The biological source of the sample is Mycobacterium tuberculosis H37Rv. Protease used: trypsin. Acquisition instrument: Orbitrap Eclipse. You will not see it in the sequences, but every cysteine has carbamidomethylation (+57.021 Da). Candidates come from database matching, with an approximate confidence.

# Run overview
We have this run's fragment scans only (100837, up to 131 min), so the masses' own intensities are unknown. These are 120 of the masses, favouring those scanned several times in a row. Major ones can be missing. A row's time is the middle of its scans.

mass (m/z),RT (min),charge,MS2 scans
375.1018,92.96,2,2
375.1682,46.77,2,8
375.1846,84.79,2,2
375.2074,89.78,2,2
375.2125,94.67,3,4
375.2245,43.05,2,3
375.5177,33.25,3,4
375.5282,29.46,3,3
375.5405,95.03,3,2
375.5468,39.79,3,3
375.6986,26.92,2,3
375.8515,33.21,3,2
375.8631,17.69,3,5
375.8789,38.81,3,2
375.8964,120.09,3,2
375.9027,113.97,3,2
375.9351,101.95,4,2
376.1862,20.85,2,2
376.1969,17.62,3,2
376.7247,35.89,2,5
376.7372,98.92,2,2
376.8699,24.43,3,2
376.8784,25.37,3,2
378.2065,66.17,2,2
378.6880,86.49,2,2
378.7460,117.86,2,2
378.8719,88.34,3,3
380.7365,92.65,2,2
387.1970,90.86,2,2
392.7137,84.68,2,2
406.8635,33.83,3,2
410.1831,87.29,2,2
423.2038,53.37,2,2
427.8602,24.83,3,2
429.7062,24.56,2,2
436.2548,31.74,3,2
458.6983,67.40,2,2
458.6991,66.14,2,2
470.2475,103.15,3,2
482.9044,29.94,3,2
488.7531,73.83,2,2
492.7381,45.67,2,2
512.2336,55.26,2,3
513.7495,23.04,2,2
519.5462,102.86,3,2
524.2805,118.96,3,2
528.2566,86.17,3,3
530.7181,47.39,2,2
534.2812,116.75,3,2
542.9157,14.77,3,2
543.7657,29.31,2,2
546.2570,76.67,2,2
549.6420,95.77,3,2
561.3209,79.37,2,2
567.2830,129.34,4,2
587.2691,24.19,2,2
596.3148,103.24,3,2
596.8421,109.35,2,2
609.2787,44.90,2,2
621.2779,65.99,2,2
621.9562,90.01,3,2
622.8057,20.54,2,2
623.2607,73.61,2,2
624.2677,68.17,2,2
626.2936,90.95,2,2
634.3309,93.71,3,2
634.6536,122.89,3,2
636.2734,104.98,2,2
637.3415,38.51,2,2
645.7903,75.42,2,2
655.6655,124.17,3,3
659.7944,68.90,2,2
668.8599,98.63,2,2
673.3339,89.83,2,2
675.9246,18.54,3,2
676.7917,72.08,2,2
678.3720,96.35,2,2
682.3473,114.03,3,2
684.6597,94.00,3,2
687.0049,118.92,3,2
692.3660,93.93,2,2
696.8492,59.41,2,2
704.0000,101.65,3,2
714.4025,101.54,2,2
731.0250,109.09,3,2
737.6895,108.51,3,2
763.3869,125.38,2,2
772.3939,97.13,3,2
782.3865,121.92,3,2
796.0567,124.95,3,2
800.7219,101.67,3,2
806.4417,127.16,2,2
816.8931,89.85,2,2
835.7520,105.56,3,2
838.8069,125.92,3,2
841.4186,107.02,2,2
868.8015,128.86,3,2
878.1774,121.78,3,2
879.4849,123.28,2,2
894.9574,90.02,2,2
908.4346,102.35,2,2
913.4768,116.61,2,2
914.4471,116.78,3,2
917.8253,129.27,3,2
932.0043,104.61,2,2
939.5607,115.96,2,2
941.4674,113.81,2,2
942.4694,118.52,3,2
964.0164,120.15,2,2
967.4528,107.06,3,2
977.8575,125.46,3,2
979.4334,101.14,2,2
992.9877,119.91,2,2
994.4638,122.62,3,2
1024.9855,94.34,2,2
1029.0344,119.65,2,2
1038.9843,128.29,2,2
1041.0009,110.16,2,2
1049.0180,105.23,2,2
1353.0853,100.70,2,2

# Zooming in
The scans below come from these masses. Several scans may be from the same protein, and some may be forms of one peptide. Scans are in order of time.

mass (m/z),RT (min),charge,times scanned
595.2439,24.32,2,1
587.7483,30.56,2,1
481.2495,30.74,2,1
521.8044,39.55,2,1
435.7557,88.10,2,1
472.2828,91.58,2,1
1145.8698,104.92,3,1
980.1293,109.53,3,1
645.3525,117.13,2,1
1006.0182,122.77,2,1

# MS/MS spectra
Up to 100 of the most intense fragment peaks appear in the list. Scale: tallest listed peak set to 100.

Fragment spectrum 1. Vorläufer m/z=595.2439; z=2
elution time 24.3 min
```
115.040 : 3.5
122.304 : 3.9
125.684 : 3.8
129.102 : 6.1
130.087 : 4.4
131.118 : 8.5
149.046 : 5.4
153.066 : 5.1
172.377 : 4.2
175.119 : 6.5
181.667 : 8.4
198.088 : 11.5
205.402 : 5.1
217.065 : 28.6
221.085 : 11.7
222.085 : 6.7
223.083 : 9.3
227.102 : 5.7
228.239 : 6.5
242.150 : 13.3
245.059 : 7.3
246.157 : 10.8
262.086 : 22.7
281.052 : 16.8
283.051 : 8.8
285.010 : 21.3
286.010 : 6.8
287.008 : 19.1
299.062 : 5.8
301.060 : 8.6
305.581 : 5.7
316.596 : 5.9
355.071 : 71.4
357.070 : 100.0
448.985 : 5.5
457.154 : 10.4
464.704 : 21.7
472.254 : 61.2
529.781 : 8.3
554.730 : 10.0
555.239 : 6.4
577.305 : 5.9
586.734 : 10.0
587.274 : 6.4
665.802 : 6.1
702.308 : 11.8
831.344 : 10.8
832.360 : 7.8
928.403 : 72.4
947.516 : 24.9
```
Peptide matches:
1) M[Oxidation]NPEDDPEAR (99%)
Source protein: Possible conserved membrane protein (Rv0314c, O07241)
Annotation: 175.119 [y1], 198.088 [b2-CH4SO], 245.059 [b2-NH3], 246.157 [y2], 262.086 [b2], 457.154 [PEDD internal], 464.704 [y8^2+], 472.254 [y4], 586.734 [p-NH3^2+], 587.274 [y5], 702.308 [y6], 831.344 [y7], 928.403 [y8]

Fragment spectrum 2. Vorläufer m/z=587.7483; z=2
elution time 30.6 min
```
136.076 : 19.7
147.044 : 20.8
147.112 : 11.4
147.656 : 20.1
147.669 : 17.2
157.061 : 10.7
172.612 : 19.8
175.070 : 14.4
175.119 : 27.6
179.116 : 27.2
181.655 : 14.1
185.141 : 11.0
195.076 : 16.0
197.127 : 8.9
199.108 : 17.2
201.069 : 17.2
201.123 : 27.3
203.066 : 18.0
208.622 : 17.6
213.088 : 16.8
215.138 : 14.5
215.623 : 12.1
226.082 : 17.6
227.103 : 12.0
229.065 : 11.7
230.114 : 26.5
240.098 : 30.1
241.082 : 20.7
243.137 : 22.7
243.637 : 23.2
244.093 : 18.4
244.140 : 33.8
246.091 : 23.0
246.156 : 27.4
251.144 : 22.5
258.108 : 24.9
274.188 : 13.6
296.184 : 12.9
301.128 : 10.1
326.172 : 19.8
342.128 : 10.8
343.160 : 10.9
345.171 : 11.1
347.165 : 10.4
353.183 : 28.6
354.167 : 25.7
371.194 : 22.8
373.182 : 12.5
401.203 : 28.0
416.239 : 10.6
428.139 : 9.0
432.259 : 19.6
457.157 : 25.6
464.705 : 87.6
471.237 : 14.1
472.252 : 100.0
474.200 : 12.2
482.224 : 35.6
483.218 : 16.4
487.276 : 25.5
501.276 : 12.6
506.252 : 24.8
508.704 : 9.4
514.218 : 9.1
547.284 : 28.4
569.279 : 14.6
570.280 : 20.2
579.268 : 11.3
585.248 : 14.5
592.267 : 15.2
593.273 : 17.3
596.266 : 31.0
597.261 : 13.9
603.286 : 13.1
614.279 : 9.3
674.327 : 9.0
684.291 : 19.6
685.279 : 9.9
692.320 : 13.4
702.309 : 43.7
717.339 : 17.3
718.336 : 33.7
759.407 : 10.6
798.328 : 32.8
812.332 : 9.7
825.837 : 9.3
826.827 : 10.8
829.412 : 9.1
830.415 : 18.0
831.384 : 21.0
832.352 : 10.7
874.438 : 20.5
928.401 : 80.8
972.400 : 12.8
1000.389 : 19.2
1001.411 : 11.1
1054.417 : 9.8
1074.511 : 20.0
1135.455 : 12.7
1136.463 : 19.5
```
Peptide matches:
1) MNPEDDPEAR selected as M+1 (99%)
Source protein: Possible conserved membrane protein (Rv0314c, O07241)
Annotation: 175.119 [y1], 229.065 [b2-NH3], 246.091 [b2], 246.156 [y2], 342.128 [PED internal], 457.157 [PEDD internal], 464.705 [y8^2+], 472.252 [y4], 684.291 [y6-H2O], 685.279 [y6-NH3], 702.309 [y6], 928.401 [y8]

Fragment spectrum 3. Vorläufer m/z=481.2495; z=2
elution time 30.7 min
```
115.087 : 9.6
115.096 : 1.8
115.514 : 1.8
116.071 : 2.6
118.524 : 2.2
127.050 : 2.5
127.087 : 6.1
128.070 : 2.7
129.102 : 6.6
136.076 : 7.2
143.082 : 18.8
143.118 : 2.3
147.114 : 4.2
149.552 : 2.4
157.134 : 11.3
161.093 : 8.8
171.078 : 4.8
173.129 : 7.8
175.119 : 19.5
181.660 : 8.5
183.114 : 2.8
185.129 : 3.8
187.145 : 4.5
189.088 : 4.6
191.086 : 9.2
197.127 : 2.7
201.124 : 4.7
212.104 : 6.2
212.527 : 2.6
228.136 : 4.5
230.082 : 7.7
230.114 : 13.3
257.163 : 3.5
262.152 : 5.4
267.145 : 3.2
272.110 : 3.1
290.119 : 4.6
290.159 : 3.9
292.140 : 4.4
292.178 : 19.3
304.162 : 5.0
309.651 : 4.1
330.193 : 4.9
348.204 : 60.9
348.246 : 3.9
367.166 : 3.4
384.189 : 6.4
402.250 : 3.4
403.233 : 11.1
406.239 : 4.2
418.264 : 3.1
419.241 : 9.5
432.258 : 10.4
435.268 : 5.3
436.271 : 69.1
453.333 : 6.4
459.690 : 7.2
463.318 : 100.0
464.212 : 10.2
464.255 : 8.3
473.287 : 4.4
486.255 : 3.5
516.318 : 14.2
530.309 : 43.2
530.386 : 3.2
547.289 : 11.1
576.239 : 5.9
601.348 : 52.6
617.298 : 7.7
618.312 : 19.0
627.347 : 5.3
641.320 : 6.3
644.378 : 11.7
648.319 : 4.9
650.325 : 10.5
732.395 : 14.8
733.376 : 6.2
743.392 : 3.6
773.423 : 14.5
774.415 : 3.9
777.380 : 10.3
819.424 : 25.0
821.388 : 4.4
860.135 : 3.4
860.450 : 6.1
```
Peptide matches:
1) AASMAGAQVR (99%)
Source protein: Conserved protein (Rv3256c, O05899)
Annotation: 115.087 [a2], 143.082 [b2], 175.119 [y1], 212.104 [b3-H2O], 230.114 [b3], 257.163 [y2-NH3], 272.110 [ASM-H2O internal], 290.119 [ASM internal], 402.250 [y3], 473.287 [y4], 530.309 [y5], 601.348 [y6], 732.395 [y7], 819.424 [y8]

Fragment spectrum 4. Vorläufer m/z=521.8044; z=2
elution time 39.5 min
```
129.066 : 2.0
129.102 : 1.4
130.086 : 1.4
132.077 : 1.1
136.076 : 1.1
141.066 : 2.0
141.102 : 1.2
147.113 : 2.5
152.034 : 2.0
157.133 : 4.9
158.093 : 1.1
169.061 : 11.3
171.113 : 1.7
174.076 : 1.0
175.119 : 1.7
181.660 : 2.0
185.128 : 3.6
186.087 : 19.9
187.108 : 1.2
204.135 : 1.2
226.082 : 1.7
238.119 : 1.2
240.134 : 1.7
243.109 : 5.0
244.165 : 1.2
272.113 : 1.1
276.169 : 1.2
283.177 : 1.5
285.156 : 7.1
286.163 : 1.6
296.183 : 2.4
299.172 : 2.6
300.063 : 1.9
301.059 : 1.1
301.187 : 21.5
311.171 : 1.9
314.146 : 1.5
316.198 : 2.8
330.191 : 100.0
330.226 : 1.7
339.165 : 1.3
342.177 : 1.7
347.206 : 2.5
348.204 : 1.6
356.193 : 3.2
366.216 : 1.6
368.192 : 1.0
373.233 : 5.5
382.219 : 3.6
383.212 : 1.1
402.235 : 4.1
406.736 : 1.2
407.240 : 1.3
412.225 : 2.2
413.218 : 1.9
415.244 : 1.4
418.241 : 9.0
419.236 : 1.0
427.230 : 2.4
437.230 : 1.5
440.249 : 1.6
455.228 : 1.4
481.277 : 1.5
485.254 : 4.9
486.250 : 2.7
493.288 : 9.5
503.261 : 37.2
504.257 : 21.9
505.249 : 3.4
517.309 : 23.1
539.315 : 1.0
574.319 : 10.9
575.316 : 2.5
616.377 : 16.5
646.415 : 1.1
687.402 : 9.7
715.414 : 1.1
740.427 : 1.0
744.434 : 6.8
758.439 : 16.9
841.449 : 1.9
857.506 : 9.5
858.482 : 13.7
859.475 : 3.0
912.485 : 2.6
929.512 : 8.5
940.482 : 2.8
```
Peptide matches:
1) IANQVVAATR (99%)
Source protein: Conserved protein (Rv3256c, O05899)
Annotation: 157.133 [a2], 158.093 [y1-NH3], 175.119 [y1], 185.128 [b2], 276.169 [y2], 299.172 [b3], 314.146 [ANQ internal], 342.177 [NQV internal], 347.206 [y3], 418.241 [y4], 427.230 [b4], 517.309 [y5], 616.377 [y6], 744.434 [y7], 841.449 [y8-NH3], 858.482 [y8], 912.485 [y9-NH3], 929.512 [y9]
Likely co-fragmented peptide: GQVAIATTPGK (2+), giving 147.113 [y1], 186.087 [b2], 204.135 [y2], 285.156 [b3], 301.187 [y3], 356.193 [b4], 402.235 [y4], 574.319 [y6], 687.402 [y7], 758.439 [y8], 857.506 [y9]

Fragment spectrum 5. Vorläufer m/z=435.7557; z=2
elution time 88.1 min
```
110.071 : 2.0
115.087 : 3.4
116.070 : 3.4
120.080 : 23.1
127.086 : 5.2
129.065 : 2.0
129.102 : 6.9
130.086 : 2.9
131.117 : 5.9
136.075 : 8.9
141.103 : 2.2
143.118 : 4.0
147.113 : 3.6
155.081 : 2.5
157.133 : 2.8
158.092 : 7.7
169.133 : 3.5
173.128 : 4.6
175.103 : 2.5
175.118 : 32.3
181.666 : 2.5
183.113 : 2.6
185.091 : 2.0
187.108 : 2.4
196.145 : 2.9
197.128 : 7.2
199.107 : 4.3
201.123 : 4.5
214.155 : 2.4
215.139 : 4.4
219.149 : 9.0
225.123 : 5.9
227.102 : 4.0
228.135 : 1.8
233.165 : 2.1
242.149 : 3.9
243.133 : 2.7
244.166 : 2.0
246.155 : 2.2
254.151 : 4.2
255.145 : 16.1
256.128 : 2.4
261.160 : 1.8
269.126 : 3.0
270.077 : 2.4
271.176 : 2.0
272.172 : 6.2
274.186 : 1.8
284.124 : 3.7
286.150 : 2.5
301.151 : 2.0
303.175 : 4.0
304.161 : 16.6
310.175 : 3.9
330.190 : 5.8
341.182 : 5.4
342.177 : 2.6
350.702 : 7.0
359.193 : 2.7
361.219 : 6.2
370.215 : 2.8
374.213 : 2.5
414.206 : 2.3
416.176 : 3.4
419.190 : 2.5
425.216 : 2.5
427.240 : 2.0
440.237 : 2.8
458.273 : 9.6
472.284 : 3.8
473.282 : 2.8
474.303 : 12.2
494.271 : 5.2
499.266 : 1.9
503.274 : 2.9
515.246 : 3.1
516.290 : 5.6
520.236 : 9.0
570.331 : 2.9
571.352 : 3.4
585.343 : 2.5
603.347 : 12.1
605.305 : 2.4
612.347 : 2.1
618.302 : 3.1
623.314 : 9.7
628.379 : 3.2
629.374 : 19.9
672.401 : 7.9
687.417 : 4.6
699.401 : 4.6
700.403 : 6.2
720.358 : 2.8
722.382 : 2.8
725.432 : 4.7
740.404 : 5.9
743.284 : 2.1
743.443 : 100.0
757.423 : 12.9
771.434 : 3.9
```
Peptide matches:
1) LGPELSVR (99%)
Source protein: Probable transcriptional regulatory protein (Probably AsnC-family) (Rv3050c, I6XG13)
Annotation: 143.118 [a2], 158.092 [y1-NH3], 175.118 [y1], 274.186 [y2], 350.702 [y6^2+], 361.219 [y3], 427.240 [p-NH3^2+], 474.303 [y4], 585.343 [y5-H2O], 603.347 [y5], 700.403 [y6], 740.404 [y7-NH3], 757.423 [y7]
Likely co-fragmented peptide: KGDDVASITDER (3+), giving 301.151 [b3], 304.161 [y2], 416.176 [b4], 419.190 [y3], 515.246 [b5], 520.236 [y4]

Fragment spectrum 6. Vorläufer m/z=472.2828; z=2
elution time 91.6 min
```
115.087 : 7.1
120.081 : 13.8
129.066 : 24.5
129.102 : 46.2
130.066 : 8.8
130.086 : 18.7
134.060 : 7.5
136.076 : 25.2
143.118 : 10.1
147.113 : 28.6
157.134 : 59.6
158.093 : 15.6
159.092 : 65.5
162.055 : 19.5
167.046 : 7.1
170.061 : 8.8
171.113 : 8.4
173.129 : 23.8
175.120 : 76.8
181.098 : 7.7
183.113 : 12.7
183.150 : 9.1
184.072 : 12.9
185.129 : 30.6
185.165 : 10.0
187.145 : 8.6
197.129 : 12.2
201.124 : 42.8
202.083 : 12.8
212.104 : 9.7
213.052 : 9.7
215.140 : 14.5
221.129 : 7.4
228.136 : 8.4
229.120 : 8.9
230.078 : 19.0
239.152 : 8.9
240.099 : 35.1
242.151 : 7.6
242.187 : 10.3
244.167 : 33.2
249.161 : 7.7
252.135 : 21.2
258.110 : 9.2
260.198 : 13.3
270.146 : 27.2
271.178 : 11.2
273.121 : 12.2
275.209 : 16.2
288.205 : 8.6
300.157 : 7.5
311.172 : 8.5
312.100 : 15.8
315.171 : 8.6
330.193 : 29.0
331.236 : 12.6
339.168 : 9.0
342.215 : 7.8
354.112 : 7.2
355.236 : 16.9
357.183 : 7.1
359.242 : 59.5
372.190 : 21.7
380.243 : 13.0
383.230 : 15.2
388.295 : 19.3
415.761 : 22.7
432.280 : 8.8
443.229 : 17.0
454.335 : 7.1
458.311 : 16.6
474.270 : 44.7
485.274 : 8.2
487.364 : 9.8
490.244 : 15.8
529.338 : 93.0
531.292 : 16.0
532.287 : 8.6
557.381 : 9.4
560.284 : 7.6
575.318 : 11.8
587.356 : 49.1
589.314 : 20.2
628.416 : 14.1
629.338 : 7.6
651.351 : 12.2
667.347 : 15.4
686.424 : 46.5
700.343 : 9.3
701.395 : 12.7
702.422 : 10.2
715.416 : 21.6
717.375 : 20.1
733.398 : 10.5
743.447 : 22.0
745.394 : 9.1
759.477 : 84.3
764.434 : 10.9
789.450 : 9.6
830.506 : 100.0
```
Peptide matches:
1) LSDAVVALR (99%)
Source protein: Conserved protein (Rv3256c, O05899)
Annotation: 158.093 [y1-NH3], 173.129 [a2], 175.120 [y1], 183.113 [b2-H2O], 201.124 [b2], 271.178 [y2-NH3], 288.205 [y2], 342.215 [y3-NH3], 359.242 [y3], 458.311 [y4], 557.381 [y5], 628.416 [y6], 743.447 [y7]
Likely co-fragmented peptide: IAGSQVLKK (2+), giving 147.113 [y1], 185.129 [b2], 242.151 [b3], 275.209 [y2], 388.295 [y3], 487.364 [y4], 759.477 [y7]

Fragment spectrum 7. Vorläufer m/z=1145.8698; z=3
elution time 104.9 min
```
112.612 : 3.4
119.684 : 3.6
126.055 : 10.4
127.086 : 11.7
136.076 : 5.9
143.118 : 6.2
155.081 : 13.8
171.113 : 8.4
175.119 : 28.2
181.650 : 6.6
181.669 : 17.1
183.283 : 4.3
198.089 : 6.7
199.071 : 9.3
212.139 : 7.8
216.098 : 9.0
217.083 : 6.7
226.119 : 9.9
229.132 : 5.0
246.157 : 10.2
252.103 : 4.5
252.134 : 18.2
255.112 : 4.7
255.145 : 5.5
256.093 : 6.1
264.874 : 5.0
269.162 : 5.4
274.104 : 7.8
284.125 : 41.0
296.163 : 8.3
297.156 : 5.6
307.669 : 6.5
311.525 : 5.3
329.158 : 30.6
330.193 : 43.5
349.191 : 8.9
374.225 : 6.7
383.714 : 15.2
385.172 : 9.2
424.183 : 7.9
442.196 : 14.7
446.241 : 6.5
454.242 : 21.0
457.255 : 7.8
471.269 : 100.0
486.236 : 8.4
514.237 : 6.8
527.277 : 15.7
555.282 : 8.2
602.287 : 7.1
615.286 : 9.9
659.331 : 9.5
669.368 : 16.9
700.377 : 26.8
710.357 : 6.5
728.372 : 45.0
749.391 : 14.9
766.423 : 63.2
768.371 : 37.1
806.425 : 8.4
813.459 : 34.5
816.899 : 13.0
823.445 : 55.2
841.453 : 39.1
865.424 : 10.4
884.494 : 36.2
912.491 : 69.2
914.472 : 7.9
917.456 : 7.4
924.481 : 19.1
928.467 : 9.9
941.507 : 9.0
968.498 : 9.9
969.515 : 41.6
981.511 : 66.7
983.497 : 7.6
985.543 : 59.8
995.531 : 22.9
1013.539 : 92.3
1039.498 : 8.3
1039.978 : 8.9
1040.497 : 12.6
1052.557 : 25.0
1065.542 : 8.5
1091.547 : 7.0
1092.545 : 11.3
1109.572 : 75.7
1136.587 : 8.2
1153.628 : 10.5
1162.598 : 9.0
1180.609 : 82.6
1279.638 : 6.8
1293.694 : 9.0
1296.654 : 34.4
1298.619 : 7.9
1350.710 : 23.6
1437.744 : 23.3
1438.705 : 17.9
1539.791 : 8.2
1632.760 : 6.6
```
Peptide matches:
1) ASELGGSQSGGYTYPPGPPPPPYSYGGPFGGPSPR (60%)
2) something unlisted (40%)
Source protein: Possible conserved membrane protein (Rv0314c, O07241), if the peptide is right
Annotation: 136.076 [immonium Y], 175.119 [y1], 255.145 [y2-NH3], 602.287 [b7], 768.371 [y15^2+], 816.899 [y16^2+], 865.424 [y17^2+], 928.467 [y10], 1039.498 [y21^2+], 1091.547 [y11], 1632.760 [y16]
Likely co-fragmented peptide: RGDNATLLATPADTGLSQSESGIAGAGTGPPTPGAAR (3+), giving 246.157 [y2], 329.158 [b3], 471.269 [y5], 514.237 [b5], 615.286 [b6], 669.368 [y7], 728.372 [b7], 766.423 [y8], 823.445 [y9], 841.453 [b8], 912.491 [b9], 981.511 [y11], 1013.539 [b10], 1052.557 [y12], 1109.572 [y13], 1180.609 [y14], 1293.694 [y15], 1296.654 [b13], 1350.710 [y16], 1437.744 [y17]

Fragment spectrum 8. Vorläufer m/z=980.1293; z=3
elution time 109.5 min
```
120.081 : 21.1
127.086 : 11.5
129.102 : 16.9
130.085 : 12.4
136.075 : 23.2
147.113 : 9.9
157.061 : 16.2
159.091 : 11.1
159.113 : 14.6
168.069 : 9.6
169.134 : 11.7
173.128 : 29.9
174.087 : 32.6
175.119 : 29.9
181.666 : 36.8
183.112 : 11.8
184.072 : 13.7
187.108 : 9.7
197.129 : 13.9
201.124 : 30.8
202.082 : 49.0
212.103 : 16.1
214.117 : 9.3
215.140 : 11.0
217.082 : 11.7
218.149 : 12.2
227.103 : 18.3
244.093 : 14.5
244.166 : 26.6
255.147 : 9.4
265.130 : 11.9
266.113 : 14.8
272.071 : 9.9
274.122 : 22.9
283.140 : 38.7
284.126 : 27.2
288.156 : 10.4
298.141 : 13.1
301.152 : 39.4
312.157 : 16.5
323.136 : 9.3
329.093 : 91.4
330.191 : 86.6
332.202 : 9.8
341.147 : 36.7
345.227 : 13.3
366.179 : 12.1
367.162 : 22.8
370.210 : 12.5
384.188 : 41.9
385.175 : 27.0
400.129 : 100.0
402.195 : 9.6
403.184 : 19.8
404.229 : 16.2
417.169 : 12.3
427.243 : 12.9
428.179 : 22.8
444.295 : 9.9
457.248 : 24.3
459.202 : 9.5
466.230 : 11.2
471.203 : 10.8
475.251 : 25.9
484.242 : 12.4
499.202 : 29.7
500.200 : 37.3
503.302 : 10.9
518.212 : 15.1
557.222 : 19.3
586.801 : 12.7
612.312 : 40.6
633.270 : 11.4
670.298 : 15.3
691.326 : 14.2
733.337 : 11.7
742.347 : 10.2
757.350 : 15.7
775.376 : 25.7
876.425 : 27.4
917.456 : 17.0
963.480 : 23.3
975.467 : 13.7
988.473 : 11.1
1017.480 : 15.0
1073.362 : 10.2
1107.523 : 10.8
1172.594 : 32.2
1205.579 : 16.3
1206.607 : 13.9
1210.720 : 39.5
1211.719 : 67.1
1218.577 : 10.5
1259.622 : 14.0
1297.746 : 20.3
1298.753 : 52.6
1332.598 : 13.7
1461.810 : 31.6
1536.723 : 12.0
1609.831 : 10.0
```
Peptide matches:
1) NSVTVDSVDTIEAAGFNNEVTYHSGSPK (90%)
Source protein: Possible conserved membrane protein (Rv0314c, O07241)
Annotation: 120.081 [immonium F], 129.102 [y1-H2O], 130.085 [y1-NH3], 136.075 [immonium Y], 147.113 [y1], 174.087 [a2], 184.072 [b2-H2O], 202.082 [b2], 244.166 [y2], 283.140 [b3-H2O], 284.126 [b3-NH3], 288.156 [SVT internal], 301.152 [b3], 370.210 [y4-H2O], 384.188 [b4-H2O], 385.175 [b4-NH3], 402.195 [b4], 403.184 [TVDS internal], 475.251 [y5], 484.242 [b5-NH3], 612.312 [y6], 775.376 [y7], 876.425 [y8], 1218.577 [y11], 1536.723 [y14]

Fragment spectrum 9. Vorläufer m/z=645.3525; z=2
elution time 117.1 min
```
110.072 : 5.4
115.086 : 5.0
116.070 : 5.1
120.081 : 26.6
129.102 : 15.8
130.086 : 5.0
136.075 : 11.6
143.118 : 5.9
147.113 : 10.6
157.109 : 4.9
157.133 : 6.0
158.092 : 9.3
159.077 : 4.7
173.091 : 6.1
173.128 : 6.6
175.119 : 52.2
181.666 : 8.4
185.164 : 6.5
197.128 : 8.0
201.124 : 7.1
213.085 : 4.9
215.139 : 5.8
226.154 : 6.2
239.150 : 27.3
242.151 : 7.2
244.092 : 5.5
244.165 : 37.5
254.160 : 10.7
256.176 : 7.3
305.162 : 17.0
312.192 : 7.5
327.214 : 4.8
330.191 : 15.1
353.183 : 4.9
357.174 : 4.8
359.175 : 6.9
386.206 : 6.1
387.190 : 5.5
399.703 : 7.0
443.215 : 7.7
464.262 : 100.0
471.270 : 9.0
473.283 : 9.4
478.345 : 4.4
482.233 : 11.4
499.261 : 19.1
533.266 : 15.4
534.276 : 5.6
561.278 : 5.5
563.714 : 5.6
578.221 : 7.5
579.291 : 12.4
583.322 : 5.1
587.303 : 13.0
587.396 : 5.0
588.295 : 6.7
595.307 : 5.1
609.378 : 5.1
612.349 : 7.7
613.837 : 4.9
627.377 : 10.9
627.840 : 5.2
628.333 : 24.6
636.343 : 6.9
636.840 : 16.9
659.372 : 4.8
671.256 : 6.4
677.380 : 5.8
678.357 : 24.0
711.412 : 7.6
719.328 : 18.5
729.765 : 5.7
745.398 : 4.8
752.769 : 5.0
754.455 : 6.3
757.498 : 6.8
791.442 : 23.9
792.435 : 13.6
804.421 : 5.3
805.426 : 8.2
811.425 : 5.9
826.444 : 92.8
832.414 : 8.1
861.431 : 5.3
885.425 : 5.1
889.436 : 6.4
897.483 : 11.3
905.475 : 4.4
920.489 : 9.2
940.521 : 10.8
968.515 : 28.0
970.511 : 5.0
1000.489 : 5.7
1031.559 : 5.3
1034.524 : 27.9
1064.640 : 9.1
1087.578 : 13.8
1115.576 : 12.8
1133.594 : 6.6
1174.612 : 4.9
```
Peptide matches:
1) VRNEIVDAAFR (99%)
Source protein: Probable transcriptional regulatory protein (Probably AsnC-family) (Rv3050c, I6XG13)
Annotation: 120.081 [immonium F], 157.109 [y1-H2O], 158.092 [y1-NH3], 175.119 [y1], 239.150 [b2-NH3], 244.092 [NE internal], 256.176 [b2], 305.162 [y2-NH3], 464.262 [y4], 471.270 [a4], 482.233 [b4-NH3], 499.261 [b4], 561.278 [y5-H2O], 579.291 [y5], 587.303 [y10-NH3^2+], 612.349 [b5], 636.343 [p-H2O^2+], 636.840 [p-NH3^2+], 678.357 [y6], 711.412 [b6], 791.442 [y7], 826.444 [b7], 897.483 [b8], 920.489 [y8], 940.521 [a9], 968.515 [b9], 1034.524 [y9], 1115.576 [b10]

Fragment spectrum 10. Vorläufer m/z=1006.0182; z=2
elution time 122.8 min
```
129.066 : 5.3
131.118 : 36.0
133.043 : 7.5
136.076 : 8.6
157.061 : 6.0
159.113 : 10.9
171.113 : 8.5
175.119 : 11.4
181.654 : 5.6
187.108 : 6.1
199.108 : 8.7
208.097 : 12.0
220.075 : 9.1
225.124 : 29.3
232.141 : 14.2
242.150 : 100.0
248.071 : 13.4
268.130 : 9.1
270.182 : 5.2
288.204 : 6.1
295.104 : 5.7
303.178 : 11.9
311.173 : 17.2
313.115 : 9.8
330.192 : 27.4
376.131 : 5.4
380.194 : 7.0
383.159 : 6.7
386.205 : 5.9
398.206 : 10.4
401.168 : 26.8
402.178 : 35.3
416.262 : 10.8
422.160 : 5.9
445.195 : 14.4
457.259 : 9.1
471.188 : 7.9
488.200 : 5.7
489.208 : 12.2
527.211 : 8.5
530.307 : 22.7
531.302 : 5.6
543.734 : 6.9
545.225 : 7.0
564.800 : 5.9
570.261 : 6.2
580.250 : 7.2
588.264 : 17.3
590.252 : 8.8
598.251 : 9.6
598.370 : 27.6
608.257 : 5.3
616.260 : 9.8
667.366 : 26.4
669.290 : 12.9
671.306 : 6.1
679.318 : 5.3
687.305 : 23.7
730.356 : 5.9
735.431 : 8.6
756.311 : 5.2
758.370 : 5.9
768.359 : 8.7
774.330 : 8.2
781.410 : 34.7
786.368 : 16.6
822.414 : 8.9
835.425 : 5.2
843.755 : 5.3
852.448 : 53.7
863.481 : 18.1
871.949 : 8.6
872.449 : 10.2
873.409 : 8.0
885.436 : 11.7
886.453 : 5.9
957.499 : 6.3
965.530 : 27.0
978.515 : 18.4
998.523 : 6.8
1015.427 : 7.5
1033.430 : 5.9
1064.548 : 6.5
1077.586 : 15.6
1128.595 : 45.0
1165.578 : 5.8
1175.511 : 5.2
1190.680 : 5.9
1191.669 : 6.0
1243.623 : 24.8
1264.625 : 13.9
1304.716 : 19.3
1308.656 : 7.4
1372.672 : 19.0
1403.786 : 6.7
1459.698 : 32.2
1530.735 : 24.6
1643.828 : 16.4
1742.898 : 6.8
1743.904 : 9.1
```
Peptide matches:
1) SVEEYVNLVDQHPNVLR (90%)
Source protein: Probable transcriptional regulatory protein (Probably AsnC-family) (Rv3050c, I6XG13)
Annotation: 136.076 [immonium Y], 159.113 [a2], 175.119 [y1], 187.108 [b2], 288.204 [y2], 445.195 [b4], 590.252 [b5-H2O], 598.370 [y5], 608.257 [b5], 735.431 [y6], 863.481 [y7], 978.515 [y8], 1077.586 [y9], 1190.680 [y10], 1304.716 [y11], 1403.786 [y12]
Likely co-fragmented peptide: LQCSPTSDGSAAVVLASEDYLANHNLAGR (3+), giving 232.141 [y2], 242.150 [b2], 303.178 [y3], 416.262 [y4], 530.307 [y5], 667.366 [y6], 781.410 [y7], 852.448 [y8], 965.530 [y9], 1033.430 [b10], 1128.595 [y10], 1175.511 [b12], 1243.623 [y11], 1372.672 [y12], 1459.698 [y13], 1530.735 [y14], 1643.828 [y15], 1742.898 [y16]

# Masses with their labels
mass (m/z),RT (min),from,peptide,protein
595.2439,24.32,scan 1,M[Oxidation]NPEDDPEAR,Possible conserved membrane protein (O07241)
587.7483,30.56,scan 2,MNPEDDPEAR selected as M+1,Possible conserved membrane protein (O07241)
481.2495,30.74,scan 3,AASMAGAQVR,Conserved protein (O05899)
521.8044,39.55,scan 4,IANQVVAATR,Conserved protein (O05899)
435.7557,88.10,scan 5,LGPELSVR,Probable transcriptional regulatory protein (Probably AsnC-family) (I6XG13)
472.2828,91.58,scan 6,LSDAVVALR,Conserved protein (O05899)
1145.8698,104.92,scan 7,ASELGGSQSGGYTYPPGPPPPPYSYGGPFGGPSPR (uncertain),"Possible conserved membrane protein (O07241), if the peptide is right"
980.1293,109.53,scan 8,NSVTVDSVDTIEAAGFNNEVTYHSGSPK,Possible conserved membrane protein (O07241)
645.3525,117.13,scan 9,VRNEIVDAAFR,Probable transcriptional regulatory protein (Probably AsnC-family) (I6XG13)
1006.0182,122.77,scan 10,SVEEYVNLVDQHPNVLR,Probable transcriptional regulatory protein (Probably AsnC-family) (I6XG13)

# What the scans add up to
- Scans 1, 2 and 8: 2 peptides of Possible conserved membrane protein (Rv0314c, O07241). These scans cover residues 10-19 and 180-207 of its 220 residues. Scan 7 may belong here too.
- Scans 3, 4 and 6: 3 peptides of Conserved protein (Rv3256c, O05899). These scans cover residues 26-35 and 243-261 of its 346 residues.
- Scans 5, 9 and 10: 3 peptides of Probable transcriptional regulatory protein (Probably AsnC-family) (Rv3050c, I6XG13). These scans cover residues 31-41, 46-53 and 110-126 of its 246 residues.